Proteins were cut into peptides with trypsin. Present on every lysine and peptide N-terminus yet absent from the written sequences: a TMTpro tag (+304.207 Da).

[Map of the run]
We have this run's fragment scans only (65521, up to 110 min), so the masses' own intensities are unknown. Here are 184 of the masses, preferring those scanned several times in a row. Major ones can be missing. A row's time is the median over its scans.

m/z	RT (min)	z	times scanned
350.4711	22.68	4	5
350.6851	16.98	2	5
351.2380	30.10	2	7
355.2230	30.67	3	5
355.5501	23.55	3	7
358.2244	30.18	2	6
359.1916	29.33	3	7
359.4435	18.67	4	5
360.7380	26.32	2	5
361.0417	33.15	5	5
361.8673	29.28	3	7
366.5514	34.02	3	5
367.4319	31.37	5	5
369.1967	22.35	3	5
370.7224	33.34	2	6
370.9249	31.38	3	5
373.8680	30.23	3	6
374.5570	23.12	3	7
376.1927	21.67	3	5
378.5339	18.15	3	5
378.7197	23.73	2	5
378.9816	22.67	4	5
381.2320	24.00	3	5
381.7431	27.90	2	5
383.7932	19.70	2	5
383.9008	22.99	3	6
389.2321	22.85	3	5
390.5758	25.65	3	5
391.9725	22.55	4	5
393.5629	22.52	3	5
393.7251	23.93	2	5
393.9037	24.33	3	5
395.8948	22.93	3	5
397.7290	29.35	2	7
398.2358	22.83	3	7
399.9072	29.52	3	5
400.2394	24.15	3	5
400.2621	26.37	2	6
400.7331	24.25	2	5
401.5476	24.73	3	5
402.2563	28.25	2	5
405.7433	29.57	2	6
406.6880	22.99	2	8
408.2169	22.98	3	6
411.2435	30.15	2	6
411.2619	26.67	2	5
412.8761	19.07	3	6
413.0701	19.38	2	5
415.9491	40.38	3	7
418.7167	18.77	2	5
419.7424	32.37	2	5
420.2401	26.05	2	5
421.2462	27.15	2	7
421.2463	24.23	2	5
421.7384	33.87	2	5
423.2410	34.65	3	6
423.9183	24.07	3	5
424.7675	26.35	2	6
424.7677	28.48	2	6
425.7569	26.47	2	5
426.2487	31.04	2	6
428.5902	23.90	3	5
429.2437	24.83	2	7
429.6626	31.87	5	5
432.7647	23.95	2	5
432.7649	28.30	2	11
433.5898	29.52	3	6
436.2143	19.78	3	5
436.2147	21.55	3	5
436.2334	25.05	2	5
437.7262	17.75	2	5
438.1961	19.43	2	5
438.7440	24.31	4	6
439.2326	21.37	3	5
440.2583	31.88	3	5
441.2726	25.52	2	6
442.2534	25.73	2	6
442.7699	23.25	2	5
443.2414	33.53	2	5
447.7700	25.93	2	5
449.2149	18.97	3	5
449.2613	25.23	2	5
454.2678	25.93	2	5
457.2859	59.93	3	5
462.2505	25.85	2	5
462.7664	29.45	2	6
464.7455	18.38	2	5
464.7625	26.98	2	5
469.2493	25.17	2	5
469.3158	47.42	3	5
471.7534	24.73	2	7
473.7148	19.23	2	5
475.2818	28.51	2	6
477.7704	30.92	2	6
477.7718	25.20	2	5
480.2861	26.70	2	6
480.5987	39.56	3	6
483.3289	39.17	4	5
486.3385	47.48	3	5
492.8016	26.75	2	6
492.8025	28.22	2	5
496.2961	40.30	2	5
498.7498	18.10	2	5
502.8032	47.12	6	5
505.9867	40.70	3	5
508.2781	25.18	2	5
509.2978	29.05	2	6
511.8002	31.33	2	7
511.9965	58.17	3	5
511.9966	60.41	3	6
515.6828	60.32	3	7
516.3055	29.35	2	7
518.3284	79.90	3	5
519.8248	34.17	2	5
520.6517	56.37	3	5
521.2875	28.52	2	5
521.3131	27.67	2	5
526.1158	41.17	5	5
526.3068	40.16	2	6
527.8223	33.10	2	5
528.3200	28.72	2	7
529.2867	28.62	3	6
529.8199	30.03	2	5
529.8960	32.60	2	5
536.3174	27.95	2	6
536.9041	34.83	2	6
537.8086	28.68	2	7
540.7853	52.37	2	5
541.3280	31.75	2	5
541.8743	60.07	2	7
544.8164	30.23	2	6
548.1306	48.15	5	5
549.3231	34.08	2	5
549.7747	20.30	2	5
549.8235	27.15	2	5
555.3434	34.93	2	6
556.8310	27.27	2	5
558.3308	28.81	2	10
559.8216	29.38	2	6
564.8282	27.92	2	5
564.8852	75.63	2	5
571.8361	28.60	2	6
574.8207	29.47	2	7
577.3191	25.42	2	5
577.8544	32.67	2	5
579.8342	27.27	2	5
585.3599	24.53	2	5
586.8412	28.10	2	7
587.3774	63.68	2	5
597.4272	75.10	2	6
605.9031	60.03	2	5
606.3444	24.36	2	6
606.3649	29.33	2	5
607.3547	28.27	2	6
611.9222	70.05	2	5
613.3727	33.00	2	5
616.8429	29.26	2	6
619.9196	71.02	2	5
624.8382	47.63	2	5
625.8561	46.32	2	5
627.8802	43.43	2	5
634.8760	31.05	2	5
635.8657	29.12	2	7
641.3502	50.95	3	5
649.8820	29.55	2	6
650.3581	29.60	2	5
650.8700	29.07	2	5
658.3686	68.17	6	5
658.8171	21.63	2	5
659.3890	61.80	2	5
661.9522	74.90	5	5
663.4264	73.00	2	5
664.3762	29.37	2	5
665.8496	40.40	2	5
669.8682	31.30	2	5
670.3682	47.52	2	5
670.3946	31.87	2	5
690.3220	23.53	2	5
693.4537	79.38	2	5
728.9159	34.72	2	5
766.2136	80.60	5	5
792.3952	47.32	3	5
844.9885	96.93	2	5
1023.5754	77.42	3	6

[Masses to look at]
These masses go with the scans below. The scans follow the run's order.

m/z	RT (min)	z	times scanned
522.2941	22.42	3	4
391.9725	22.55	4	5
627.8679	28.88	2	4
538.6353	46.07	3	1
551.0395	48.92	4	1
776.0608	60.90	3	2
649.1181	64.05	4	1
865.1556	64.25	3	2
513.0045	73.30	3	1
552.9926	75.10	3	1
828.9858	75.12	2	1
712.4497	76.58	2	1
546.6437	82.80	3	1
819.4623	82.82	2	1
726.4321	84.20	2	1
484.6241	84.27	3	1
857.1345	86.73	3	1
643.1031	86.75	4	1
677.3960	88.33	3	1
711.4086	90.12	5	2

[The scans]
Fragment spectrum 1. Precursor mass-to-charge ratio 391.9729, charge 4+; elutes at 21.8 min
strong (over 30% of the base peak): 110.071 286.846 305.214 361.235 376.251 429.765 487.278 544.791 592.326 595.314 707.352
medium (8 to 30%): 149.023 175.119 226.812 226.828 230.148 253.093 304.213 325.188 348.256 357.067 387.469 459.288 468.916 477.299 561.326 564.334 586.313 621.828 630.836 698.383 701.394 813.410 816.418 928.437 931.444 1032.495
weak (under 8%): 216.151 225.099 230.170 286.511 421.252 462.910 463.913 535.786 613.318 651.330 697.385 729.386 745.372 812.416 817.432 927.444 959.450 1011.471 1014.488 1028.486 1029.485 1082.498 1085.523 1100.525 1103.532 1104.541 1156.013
Possible sequences: {"ATDDHNKR": "secure, 99%"}
Ion assignments: 110.071 -> immonium H, 175.119 -> y1, 225.099 -> internal DH-CO, 253.093 -> internal DH, 286.846 -> y4+++, 304.213 -> y2++, 305.214 -> cleaved tag, 325.188 -> y5+++, 348.256 -> a1, 361.235 -> y3++, 376.251 -> b1, 387.469 -> precursor-H2O++++, 421.252 -> y4-NH3++, 429.765 -> y4++, 459.288 -> b2-H2O, 477.299 -> b2, 487.278 -> y5++, 535.786 -> y6-H2O++, 544.791 -> y6++, 564.334 -> a3, 586.313 -> y7-H2O++, 592.326 -> b3, 595.314 -> y7++, 707.352 -> b4

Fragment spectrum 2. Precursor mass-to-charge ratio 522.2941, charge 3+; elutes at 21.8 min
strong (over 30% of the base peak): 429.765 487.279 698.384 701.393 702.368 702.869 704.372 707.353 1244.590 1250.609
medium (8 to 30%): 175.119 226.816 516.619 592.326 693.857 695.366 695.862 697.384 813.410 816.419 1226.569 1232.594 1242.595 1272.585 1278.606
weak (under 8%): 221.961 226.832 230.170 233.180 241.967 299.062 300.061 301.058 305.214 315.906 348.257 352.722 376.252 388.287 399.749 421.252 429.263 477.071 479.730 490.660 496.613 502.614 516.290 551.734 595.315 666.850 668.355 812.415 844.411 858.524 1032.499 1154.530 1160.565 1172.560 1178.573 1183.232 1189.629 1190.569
The same neutral mass as scan 1, in a different charge state and at about the same time. Shared peaks include scan 1's b1, b3, b4, y1, y4++, y5++ and y7++.
Possible sequences: {"ATDDHNKR": "secure, 99%"}
Ion assignments: 175.119 -> y1, 305.214 -> cleaved tag, 348.257 -> a1, 352.722 -> y3-NH3++, 376.252 -> b1, 421.252 -> y4-NH3++, 429.765 -> y4++, 479.730 -> b6++, 487.279 -> y5++, 516.290 -> precursor-H2O+++, 516.619 -> precursor-NH3+++, 592.326 -> b3, 595.315 -> y7++, 707.353 -> b4, 816.419 -> a5, 844.411 -> b5, 858.524 -> y4, 1189.629 -> y7

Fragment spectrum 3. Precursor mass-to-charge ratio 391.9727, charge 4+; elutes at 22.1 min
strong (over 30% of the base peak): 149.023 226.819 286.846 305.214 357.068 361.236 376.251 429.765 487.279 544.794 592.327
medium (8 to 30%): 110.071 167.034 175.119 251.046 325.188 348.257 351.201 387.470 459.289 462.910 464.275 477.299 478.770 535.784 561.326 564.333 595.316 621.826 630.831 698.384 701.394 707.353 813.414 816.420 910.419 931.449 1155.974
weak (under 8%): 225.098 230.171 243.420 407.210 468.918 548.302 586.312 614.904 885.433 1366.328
The same precursor as scan 1 and at about the same time. Recurring here: that scan's y1, y3++, y4++, y4+++, y5++, y5+++, y6++ and y7++.
Possible sequences: {"ATDDHNKR": "secure, 99%"}
Ion assignments: 110.071 -> immonium H, 175.119 -> y1, 286.846 -> y4+++, 305.214 -> cleaved tag, 325.188 -> y5+++, 348.257 -> a1, 361.236 -> y3++, 376.251 -> b1, 387.470 -> precursor-H2O++++, 429.765 -> y4++, 459.289 -> b2-H2O, 477.299 -> b2, 478.770 -> y5-NH3++, 487.279 -> y5++, 535.784 -> y6-H2O++, 544.794 -> y6++, 564.333 -> a3, 586.312 -> y7-H2O++, 592.327 -> b3, 595.316 -> y7++, 707.353 -> b4

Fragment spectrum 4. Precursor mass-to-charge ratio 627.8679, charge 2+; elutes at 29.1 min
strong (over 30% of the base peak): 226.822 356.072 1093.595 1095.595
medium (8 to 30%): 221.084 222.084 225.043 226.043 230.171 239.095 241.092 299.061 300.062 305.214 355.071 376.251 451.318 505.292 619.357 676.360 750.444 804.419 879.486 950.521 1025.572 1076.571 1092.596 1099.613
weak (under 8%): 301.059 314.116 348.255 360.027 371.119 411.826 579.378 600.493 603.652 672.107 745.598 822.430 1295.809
Possible sequences: no confident match

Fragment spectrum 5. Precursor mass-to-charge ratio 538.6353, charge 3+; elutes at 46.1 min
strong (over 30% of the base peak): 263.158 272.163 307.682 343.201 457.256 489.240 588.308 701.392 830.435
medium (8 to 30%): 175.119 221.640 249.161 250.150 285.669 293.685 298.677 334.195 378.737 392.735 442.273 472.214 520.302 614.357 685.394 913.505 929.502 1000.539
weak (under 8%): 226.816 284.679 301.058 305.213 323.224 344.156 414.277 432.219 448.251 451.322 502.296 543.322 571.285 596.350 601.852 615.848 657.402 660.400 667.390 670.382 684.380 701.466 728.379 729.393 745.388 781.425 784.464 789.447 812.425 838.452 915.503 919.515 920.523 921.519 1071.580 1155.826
Possible sequences: {"HTAAVELVGAGER": "secure, 99%"}
Ion assignments: 175.119 -> y1, 221.640 -> b1++, 263.158 -> b2-H2O++, 272.163 -> b2++, 298.677 -> b3-H2O++, 305.213 -> cleaved tag, 307.682 -> b3++, 334.195 -> b4-H2O++, 343.201 -> b4++, 344.156 -> y3-NH3, 392.735 -> b5++, 414.277 -> a1, 432.219 -> y4, 442.273 -> b1, 448.251 -> b6-H2O++, 457.256 -> b6++, 472.214 -> y5-NH3, 489.240 -> y5, 543.322 -> b2, 571.285 -> y6-NH3, 588.308 -> y6, 596.350 -> b3-H2O, 614.357 -> b3, 657.402 -> a4, 667.390 -> b4-H2O, 685.394 -> b4, 701.392 -> y7, 784.464 -> b5, 812.425 -> y8-H2O, 830.435 -> y8, 913.505 -> b6, 929.502 -> y9, 1000.539 -> y10, 1071.580 -> y11

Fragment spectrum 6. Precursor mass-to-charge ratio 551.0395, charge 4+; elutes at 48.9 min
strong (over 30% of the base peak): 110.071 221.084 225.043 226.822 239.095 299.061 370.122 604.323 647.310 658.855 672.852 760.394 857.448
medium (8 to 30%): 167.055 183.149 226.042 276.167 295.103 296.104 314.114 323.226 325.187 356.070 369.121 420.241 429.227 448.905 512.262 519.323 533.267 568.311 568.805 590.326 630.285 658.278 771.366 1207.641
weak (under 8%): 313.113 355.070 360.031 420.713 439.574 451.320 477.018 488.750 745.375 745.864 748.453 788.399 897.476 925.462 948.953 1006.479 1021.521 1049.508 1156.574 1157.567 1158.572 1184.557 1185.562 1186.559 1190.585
Possible sequences: {"DGQFRDIAHPLNQETR": "secure, 99%"}
Ion assignments: 110.071 -> immonium H, 276.167 -> y2, 325.187 -> internal PLN, 420.241 -> b1, 420.713 -> y7-NH3++, 429.227 -> y7++, 448.905 -> b9+++, 488.750 -> y8-H2O++, 512.262 -> b6++, 533.267 -> y4, 568.805 -> b7++, 604.323 -> b8++, 630.285 -> y5-NH3, 647.310 -> y5, 672.852 -> b9++, 760.394 -> y6, 857.448 -> y7, 1207.641 -> b8

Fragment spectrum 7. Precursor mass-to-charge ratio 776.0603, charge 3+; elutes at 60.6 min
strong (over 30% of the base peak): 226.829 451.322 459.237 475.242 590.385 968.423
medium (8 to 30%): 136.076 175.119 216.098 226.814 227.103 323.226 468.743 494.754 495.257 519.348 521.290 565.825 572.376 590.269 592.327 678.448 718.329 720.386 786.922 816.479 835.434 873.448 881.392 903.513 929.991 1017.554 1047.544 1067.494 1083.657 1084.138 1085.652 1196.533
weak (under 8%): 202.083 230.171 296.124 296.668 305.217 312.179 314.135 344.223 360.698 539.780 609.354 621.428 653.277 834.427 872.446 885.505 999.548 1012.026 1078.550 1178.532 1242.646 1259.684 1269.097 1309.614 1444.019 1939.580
Possible sequences: {"LTAPESNLEVSYQN(deam)YHR": "secure, 99%"}
Ion assignments: 136.076 -> immonium Y, 175.119 -> y1, 202.083 -> internal SN, 227.103 -> internal PE, 296.124 -> internal PES-H2O, 305.217 -> cleaved tag, 312.179 -> y2, 314.135 -> internal PES, 475.242 -> y3, 519.348 -> b2, 572.376 -> b3-H2O, 590.269 -> y4, 590.385 -> b3, 718.329 -> y5, 816.479 -> b5, 881.392 -> y6, 885.505 -> b6-H2O, 903.513 -> b6, 968.423 -> y7, 999.548 -> b7-H2O, 1017.554 -> b7, 1067.494 -> y8, 1178.532 -> y9-H2O, 1196.533 -> y9, 1242.646 -> b9-NH3, 1259.684 -> b9, 1309.614 -> y10

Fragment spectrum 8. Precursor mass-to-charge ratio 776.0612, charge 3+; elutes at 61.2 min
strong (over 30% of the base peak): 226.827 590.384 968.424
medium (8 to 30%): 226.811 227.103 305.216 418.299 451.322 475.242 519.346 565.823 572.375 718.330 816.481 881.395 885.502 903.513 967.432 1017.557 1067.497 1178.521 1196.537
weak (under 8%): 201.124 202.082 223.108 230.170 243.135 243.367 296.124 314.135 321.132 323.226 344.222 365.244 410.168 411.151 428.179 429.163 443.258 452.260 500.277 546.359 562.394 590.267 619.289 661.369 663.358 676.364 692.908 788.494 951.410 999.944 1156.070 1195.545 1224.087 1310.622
Same precursor as scan 7. Recurring here: scan 7's b7, y3, y4, y5, y6, y7, y8 and y9.
Possible sequences: {"LTAPESNLEVSYQN(deam)YHR": "secure, 98%"}
Ion assignments: 202.082 -> internal SN, 227.103 -> internal PE, 243.135 -> internal LE, 296.124 -> internal PES-H2O, 305.216 -> cleaved tag, 314.135 -> internal PES, 418.299 -> b1, 428.179 -> internal PESN, 475.242 -> y3, 519.346 -> b2, 562.394 -> a3, 572.375 -> b3-H2O, 590.267 -> y4, 590.384 -> b3, 718.330 -> y5, 816.481 -> b5, 881.395 -> y6, 885.502 -> b6-H2O, 903.513 -> b6, 968.424 -> y7, 1017.557 -> b7, 1067.497 -> y8, 1178.521 -> y9-H2O, 1196.537 -> y9

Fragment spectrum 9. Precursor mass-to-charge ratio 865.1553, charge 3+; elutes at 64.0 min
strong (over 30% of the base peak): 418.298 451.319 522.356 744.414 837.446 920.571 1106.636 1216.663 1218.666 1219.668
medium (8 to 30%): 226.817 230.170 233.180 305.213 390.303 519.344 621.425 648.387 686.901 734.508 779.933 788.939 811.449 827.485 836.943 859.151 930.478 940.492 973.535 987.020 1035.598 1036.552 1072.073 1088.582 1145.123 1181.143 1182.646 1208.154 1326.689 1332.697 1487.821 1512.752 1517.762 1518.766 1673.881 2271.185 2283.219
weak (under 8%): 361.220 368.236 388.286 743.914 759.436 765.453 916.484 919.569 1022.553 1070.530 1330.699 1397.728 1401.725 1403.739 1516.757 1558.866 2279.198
Possible sequences: {"ITEYEKDAN(deam)GELVAK": "secure, 99%"}
Ion assignments: 305.213 -> cleaved tag, 390.303 -> a1, 418.298 -> b1, 451.319 -> y1, 519.344 -> b2, 522.356 -> y2, 621.425 -> y3, 648.387 -> b3, 686.901 -> b6++, 734.508 -> y4, 744.414 -> b7++, 779.933 -> b8++, 811.449 -> b4, 827.485 -> y10++, 837.446 -> b9++, 859.151 -> precursor-H2O+++, 920.571 -> y6, 930.478 -> b11++, 940.492 -> b5, 973.535 -> y12++, 987.020 -> b12++, 1035.598 -> y7, 1036.552 -> b13++, 1072.073 -> b14++, 1088.582 -> y14++, 1106.636 -> y8, 1487.821 -> b7, 1558.866 -> b8, 1673.881 -> b9

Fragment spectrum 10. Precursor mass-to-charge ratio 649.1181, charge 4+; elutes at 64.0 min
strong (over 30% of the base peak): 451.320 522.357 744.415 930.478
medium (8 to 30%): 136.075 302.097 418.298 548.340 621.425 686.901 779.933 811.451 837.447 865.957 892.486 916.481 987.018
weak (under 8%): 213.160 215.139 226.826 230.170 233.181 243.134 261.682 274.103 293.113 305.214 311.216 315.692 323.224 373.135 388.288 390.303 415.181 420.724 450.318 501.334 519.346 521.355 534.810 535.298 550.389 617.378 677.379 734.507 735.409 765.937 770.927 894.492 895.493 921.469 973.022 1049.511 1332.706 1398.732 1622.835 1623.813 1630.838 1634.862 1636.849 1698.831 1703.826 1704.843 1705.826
The same neutral mass as scan 9, at another charge and at about the same time. Shared peaks include that scan's b8++, b9++, b11++, b12++, y1, y2, y3 and y4.
Possible sequences: {"ITEYEKDAN(deam)GELVAK": "secure, 98%"}
Ion assignments: 136.075 -> immonium Y, 213.160 -> internal LV, 215.139 -> internal EL-CO, 243.134 -> internal EL, 261.682 -> y2++, 293.113 -> internal EY, 302.097 -> internal DAN(deam), 305.214 -> cleaved tag, 311.216 -> y3++, 373.135 -> internal AN(deam)GE, 390.303 -> a1, 415.181 -> internal N(deam)GEL, 418.298 -> b1, 451.320 -> y1, 501.334 -> b2-H2O, 519.346 -> b2, 522.357 -> y2, 621.425 -> y3, 677.379 -> internal EKD, 686.901 -> b6++, 734.507 -> y4, 735.409 -> b7-H2O++, 744.415 -> b7++, 770.927 -> b8-H2O++, 779.933 -> b8++, 811.451 -> b4, 837.447 -> b9++, 865.957 -> b10++, 921.469 -> b11-H2O++, 930.478 -> b11++, 987.018 -> b12++

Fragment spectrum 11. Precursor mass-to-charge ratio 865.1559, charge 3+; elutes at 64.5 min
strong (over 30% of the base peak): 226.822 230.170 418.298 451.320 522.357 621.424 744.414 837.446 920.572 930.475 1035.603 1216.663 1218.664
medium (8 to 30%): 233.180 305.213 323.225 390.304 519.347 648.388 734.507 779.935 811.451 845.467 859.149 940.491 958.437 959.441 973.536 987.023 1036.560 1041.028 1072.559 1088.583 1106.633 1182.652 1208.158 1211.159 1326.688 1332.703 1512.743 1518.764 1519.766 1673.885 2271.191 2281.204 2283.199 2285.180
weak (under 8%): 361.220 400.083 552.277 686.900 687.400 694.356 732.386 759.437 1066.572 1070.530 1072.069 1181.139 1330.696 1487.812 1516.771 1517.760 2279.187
Same precursor as scan 9 and at about the same time. Recurring here: scan 9's y2, y3, y4, y6, y7, y8, y12++ and y14++.
Possible sequences: {"ITEYEKDAN(deam)GELVAK": "secure, 99%"}
Ion assignments: 305.213 -> cleaved tag, 390.304 -> a1, 418.298 -> b1, 451.320 -> y1, 519.347 -> b2, 522.357 -> y2, 621.424 -> y3, 648.388 -> b3, 686.900 -> b6++, 687.400 -> b6++ M+1, 734.507 -> y4, 744.414 -> b7++, 779.935 -> b8++, 811.451 -> b4, 837.446 -> b9++, 859.149 -> precursor-H2O+++, 920.572 -> y6, 930.475 -> b11++, 940.491 -> b5, 973.536 -> y12++, 987.023 -> b12++, 1035.603 -> y7, 1036.560 -> b13++, 1072.069 -> b14++, 1088.583 -> y14++, 1106.633 -> y8, 1487.812 -> b7, 1673.885 -> b9

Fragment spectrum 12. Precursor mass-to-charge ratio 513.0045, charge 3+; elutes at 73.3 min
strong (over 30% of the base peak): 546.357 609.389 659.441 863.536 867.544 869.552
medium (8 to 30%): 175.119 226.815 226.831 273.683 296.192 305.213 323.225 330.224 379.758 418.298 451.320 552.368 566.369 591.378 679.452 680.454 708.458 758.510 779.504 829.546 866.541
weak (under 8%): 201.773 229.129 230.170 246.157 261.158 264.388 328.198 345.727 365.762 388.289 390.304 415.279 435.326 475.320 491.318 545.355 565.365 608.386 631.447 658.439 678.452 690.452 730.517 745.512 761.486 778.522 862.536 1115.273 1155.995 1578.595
Possible sequences: {"LQLVAVGTK": "secure, 99%"}
Ion assignments: 296.192 -> y3-H2O++, 305.213 -> cleaved tag, 345.727 -> y4-H2O++, 390.304 -> a1, 418.298 -> b1, 451.320 -> y1, 546.357 -> b2, 552.368 -> y2, 591.378 -> y3-H2O, 609.389 -> y3, 631.447 -> a3, 659.441 -> b3, 690.452 -> y4-H2O, 708.458 -> y4, 730.517 -> a4, 758.510 -> b4, 761.486 -> y5-H2O, 829.546 -> b5

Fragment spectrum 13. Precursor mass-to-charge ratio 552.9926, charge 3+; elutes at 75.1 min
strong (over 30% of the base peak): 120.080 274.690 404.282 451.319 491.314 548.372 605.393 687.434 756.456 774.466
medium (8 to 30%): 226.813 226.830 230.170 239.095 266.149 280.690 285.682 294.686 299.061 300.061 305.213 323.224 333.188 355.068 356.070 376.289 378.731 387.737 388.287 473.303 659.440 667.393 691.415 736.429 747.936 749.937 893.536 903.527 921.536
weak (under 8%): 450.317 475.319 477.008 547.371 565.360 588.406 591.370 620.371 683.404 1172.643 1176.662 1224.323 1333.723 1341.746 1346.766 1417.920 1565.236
Possible sequences: {"VSPVSFMGPK": "secure, 99%"}
Ion assignments: 120.080 -> immonium F, 274.690 -> y2++, 294.686 -> y3-NH3++, 305.213 -> cleaved tag, 376.289 -> a1, 404.282 -> b1, 451.319 -> y1, 473.303 -> b2-H2O, 491.314 -> b2, 548.372 -> y2, 605.393 -> y3, 659.440 -> a4, 687.434 -> b4, 736.429 -> y4, 756.456 -> b5-H2O, 774.466 -> b5, 893.536 -> a6, 903.527 -> b6-H2O, 921.536 -> b6

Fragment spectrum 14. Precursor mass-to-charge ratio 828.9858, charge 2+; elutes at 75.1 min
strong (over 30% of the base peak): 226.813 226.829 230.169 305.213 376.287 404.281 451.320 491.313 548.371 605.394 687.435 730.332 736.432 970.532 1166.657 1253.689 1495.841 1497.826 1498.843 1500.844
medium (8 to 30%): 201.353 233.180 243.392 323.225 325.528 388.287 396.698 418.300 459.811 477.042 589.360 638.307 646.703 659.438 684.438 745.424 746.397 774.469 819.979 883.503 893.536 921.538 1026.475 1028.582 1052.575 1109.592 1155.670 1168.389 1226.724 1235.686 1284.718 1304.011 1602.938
The same neutral mass as scan 13, at another charge and at about the same time. Recurring here: scan 13's b2, b4, b5, b6, y1, y2, y3 and y4.
Possible sequences: {"VSPVSFMGPK": "secure, 99%"}
Ion assignments: 305.213 -> cleaved tag, 376.287 -> a1, 404.281 -> b1, 451.320 -> y1, 491.313 -> b2, 548.371 -> y2, 605.394 -> y3, 659.438 -> a4, 687.435 -> b4, 736.432 -> y4, 774.469 -> b5, 819.979 -> precursor-H2O++, 883.503 -> y5, 893.536 -> a6, 921.538 -> b6, 970.532 -> y6, 1052.575 -> b7, 1109.592 -> b8, 1166.657 -> y8, 1235.686 -> y9-H2O, 1253.689 -> y9

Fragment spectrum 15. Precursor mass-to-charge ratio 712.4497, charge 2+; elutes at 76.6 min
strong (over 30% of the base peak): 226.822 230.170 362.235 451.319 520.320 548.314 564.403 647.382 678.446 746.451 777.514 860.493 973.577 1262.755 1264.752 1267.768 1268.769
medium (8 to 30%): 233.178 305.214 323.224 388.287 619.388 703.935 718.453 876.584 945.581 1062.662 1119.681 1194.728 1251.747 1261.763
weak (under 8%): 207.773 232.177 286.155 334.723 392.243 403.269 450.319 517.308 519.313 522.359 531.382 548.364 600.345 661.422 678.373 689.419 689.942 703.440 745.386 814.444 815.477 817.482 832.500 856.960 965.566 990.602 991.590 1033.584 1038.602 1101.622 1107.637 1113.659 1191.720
Possible sequences: {"GWVVNLK": "secure, 99%"}
Ion assignments: 286.155 -> internal WV, 305.214 -> cleaved tag, 362.235 -> b1, 451.319 -> y1, 520.320 -> a2, 548.314 -> b2, 564.403 -> y2, 619.388 -> a3, 647.382 -> b3, 661.422 -> y3-NH3, 678.446 -> y3, 703.440 -> precursor-H2O++, 703.935 -> precursor-NH3++, 718.453 -> a4, 746.451 -> b4, 777.514 -> y4, 832.500 -> a5, 860.493 -> b5, 876.584 -> y5, 945.581 -> a6, 973.577 -> b6, 1062.662 -> y6

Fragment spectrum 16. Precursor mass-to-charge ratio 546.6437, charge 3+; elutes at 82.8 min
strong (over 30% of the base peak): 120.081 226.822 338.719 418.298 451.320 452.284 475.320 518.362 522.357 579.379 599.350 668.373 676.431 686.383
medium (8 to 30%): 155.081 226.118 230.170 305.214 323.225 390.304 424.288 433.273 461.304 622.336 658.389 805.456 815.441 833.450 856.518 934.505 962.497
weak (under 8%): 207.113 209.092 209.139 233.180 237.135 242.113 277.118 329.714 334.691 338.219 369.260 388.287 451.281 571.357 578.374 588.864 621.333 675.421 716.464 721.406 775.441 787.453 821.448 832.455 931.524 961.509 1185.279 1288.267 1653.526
Possible sequences: {"FFSFEPGAK": "secure, 99%"}
Ion assignments: 120.081 -> immonium F, 155.081 -> internal PG, 226.118 -> internal PGA, 277.118 -> internal FE, 305.214 -> cleaved tag, 338.719 -> y4++, 424.288 -> a1, 451.320 -> y1, 452.284 -> b1, 522.357 -> y2, 571.357 -> a2, 579.379 -> y3, 599.350 -> b2, 658.389 -> a3, 668.373 -> b3-H2O, 676.431 -> y4, 686.383 -> b3, 805.456 -> a4, 815.441 -> b4-H2O, 833.450 -> b4, 934.505 -> a5, 962.497 -> b5

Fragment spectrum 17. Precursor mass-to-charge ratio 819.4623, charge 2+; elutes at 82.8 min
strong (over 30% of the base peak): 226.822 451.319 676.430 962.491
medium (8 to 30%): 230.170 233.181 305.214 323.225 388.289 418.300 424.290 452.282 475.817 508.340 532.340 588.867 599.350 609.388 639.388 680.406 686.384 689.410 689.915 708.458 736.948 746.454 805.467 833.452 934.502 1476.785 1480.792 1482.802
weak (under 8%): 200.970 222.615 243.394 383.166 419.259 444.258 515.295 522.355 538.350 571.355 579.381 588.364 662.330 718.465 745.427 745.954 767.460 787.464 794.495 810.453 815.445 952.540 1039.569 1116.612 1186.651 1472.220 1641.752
The same neutral mass as scan 16, at another charge and at about the same time. Recurring here: scan 16's b2, b3, b4, b5, y1, y2, y3 and y4.
Possible sequences: {"FFSFEPGAK": "secure, 99%"}
Ion assignments: 305.214 -> cleaved tag, 424.290 -> a1, 451.319 -> y1, 452.282 -> b1, 522.355 -> y2, 571.355 -> a2, 579.381 -> y3, 599.350 -> b2, 676.430 -> y4, 686.384 -> b3, 787.464 -> y5-H2O, 805.467 -> y5, 810.453 -> precursor-H2O++, 815.445 -> b4-H2O, 833.452 -> b4, 934.502 -> a5, 952.540 -> y6, 962.491 -> b5, 1039.569 -> y7, 1186.651 -> y8

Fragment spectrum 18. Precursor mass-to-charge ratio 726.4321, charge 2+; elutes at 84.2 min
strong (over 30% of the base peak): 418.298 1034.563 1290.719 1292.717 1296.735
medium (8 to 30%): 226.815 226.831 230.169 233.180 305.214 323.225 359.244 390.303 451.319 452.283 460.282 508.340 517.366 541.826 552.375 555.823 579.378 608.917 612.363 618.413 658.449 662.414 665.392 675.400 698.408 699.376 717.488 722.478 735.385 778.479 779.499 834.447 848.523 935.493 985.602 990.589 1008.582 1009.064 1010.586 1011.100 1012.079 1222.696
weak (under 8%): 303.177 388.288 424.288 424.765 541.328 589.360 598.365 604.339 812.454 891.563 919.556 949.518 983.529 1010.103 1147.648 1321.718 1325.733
Possible sequences: {"IVTVMAASLSR": "secure, 99%"}
Ion assignments: 305.214 -> cleaved tag, 390.303 -> a1, 418.298 -> b1, 517.366 -> b2, 604.339 -> y6, 618.413 -> b3, 717.488 -> b4, 735.385 -> y7, 834.447 -> y8, 848.523 -> b5, 891.563 -> a6, 919.556 -> b6, 935.493 -> y9, 990.589 -> b7, 1034.563 -> y10

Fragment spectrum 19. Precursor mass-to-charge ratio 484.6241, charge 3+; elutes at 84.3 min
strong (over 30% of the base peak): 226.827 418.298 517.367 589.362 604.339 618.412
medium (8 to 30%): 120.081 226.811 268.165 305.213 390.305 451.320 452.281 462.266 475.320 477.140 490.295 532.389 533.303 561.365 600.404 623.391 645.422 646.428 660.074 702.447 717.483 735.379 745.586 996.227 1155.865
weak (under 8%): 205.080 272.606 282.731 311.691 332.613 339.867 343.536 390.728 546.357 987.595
Same neutral mass as scan 18, at another charge and at about the same time. The peaks in common include scan 18's b1, b2, b3, b4, y6 and y7.
Possible sequences: {"IVTVMAASLSR": "secure, 99%"}
Ion assignments: 305.213 -> cleaved tag, 390.305 -> a1, 418.298 -> b1, 462.266 -> y4, 517.367 -> b2, 533.303 -> y5, 600.404 -> b3-H2O, 604.339 -> y6, 618.412 -> b3, 717.483 -> b4, 735.379 -> y7

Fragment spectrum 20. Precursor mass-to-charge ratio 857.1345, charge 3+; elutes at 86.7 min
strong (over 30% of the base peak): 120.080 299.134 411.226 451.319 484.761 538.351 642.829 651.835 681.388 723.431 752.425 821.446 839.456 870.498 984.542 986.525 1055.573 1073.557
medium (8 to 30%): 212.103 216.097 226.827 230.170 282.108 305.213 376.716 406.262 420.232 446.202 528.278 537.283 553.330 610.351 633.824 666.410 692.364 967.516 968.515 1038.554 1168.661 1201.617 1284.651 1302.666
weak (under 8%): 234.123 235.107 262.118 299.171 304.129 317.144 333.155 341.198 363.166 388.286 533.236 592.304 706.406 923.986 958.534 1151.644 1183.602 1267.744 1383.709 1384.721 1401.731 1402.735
Possible sequences: {"TFGAASFSQTVLANFGQSK": "secure, 99%"}
Ion assignments: 120.080 -> immonium F, 216.097 -> internal SQ, 234.123 -> internal NF-CO, 235.107 -> internal SF, 262.118 -> internal NF, 299.134 -> internal SQT-H2O, 299.171 -> internal LAN, 305.213 -> cleaved tag, 317.144 -> internal SQT, 333.155 -> internal ANF, 363.166 -> internal FSQ, 406.262 -> b1, 451.319 -> y1, 538.351 -> y2, 553.330 -> b2, 610.351 -> b3, 666.410 -> y3, 681.388 -> b4, 706.406 -> y4-NH3, 723.431 -> y4, 752.425 -> b5, 821.446 -> b6-H2O, 839.456 -> b6, 870.498 -> y5, 958.534 -> a7, 967.516 -> y6-NH3, 968.515 -> b7-H2O, 984.542 -> y6, 986.525 -> b7, 1038.554 -> y7-NH3, 1055.573 -> y7, 1073.557 -> b8, 1151.644 -> y8-NH3, 1168.661 -> y8, 1183.602 -> b9-H2O, 1201.617 -> b9, 1284.651 -> b10-H2O, 1302.666 -> b10, 1383.709 -> b11-H2O, 1384.721 -> b11-H2O M+1, 1401.731 -> b11, 1402.735 -> b11 M+1

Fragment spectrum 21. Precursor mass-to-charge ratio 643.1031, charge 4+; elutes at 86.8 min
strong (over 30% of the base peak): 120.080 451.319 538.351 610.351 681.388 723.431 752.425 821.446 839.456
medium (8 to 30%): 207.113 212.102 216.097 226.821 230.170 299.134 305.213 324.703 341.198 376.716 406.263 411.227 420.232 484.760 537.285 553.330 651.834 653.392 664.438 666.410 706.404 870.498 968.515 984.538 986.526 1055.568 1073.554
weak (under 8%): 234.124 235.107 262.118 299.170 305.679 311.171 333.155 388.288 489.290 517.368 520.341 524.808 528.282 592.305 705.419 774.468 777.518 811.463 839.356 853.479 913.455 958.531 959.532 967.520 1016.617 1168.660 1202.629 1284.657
The same neutral mass as scan 20, at another charge and at about the same time. The peaks in common include scan 20's b8, y1, y2, y3, y4, y5, y6 and y8.
Possible sequences: {"TFGAASFSQTVLANFGQSK": "secure, 99%"}
Ion assignments: 120.080 -> immonium F, 207.113 -> internal SF-CO, 216.097 -> internal SQ, 234.124 -> internal NF-CO, 235.107 -> internal SF, 262.118 -> internal NF, 299.170 -> internal LAN, 305.213 -> cleaved tag, 324.703 -> y3-H2O++, 333.155 -> internal ANF, 406.263 -> b1, 451.319 -> y1, 520.341 -> y2-H2O, 538.351 -> y2, 553.330 -> b2, 610.351 -> b3, 653.392 -> a4, 666.410 -> y3, 681.388 -> b4, 705.419 -> y4-H2O, 706.404 -> y4-NH3, 723.431 -> y4, 752.425 -> b5, 811.463 -> a6, 821.446 -> b6-H2O, 839.456 -> b6, 853.479 -> y5-NH3, 870.498 -> y5, 958.531 -> a7, 967.520 -> y6-NH3, 968.515 -> b7-H2O, 984.538 -> y6, 986.526 -> b7, 1073.554 -> b8, 1168.660 -> y8, 1284.657 -> b10-H2O

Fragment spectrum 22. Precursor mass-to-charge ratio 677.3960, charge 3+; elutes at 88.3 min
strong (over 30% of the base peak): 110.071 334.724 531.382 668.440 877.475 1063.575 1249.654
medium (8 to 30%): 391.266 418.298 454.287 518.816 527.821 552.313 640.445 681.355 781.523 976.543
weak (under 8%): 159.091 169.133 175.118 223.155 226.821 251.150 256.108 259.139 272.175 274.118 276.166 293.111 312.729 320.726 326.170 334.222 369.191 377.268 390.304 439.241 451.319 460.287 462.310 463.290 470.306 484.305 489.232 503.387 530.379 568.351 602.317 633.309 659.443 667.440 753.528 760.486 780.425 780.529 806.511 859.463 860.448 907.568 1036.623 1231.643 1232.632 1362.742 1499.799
Possible sequences: {"LIHIWSVPVEYLTR": "secure, 99%"}
Ion assignments: 110.071 -> immonium H, 159.091 -> immonium W, 175.118 -> y1, 223.155 -> internal IH-CO, 251.150 -> internal IH, 256.108 -> internal WS-H2O, 259.139 -> y2-NH3, 274.118 -> internal WS, 276.166 -> y2, 293.111 -> internal EY, 326.170 -> internal PVE, 334.724 -> b3++, 390.304 -> a1, 391.266 -> b4++, 418.298 -> b1, 439.241 -> y7++, 484.305 -> b5++, 489.232 -> internal PVEY, 503.387 -> a2, 518.816 -> b6-H2O++, 527.821 -> b6++, 531.382 -> b2, 552.313 -> y4, 568.351 -> b7-H2O++, 602.317 -> internal PVEYL, 640.445 -> a3, 668.440 -> b3, 681.355 -> y5, 753.528 -> a4, 780.425 -> y6, 781.523 -> b4, 859.463 -> y7-H2O, 860.448 -> y7-NH3, 877.475 -> y7, 976.543 -> y8, 1036.623 -> b6-H2O, 1063.575 -> y9, 1231.643 -> y10-H2O, 1232.632 -> y10-NH3, 1249.654 -> y10, 1362.742 -> y11, 1499.799 -> y12

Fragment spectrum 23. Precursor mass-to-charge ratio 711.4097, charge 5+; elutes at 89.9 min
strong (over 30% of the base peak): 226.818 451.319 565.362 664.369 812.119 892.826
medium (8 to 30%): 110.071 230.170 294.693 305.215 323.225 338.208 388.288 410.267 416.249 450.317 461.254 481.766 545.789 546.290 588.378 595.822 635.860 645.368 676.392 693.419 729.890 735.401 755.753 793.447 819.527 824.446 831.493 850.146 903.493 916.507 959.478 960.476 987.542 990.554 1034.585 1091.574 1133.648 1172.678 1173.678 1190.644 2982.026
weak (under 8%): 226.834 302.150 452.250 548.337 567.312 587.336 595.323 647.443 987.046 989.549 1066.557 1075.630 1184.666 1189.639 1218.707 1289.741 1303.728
Possible sequences: unidentified

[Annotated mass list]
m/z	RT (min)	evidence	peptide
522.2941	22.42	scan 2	ATDDHNKR
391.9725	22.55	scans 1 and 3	ATDDHNKR
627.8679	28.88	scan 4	not assigned
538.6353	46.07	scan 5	HTAAVELVGAGER
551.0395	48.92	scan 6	DGQFRDIAHPLNQETR
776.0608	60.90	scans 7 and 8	LTAPESNLEVSYQN(deam)YHR
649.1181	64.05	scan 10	ITEYEKDAN(deam)GELVAK
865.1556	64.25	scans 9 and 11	ITEYEKDAN(deam)GELVAK
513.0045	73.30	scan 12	LQLVAVGTK
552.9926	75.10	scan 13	VSPVSFMGPK
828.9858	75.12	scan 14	VSPVSFMGPK
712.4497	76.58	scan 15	GWVVNLK
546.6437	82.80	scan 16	FFSFEPGAK
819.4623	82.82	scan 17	FFSFEPGAK
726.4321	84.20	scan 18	IVTVMAASLSR
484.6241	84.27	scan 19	IVTVMAASLSR
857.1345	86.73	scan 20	TFGAASFSQTVLANFGQSK
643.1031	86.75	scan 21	TFGAASFSQTVLANFGQSK
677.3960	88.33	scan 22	LIHIWSVPVEYLTR
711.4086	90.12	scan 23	not assigned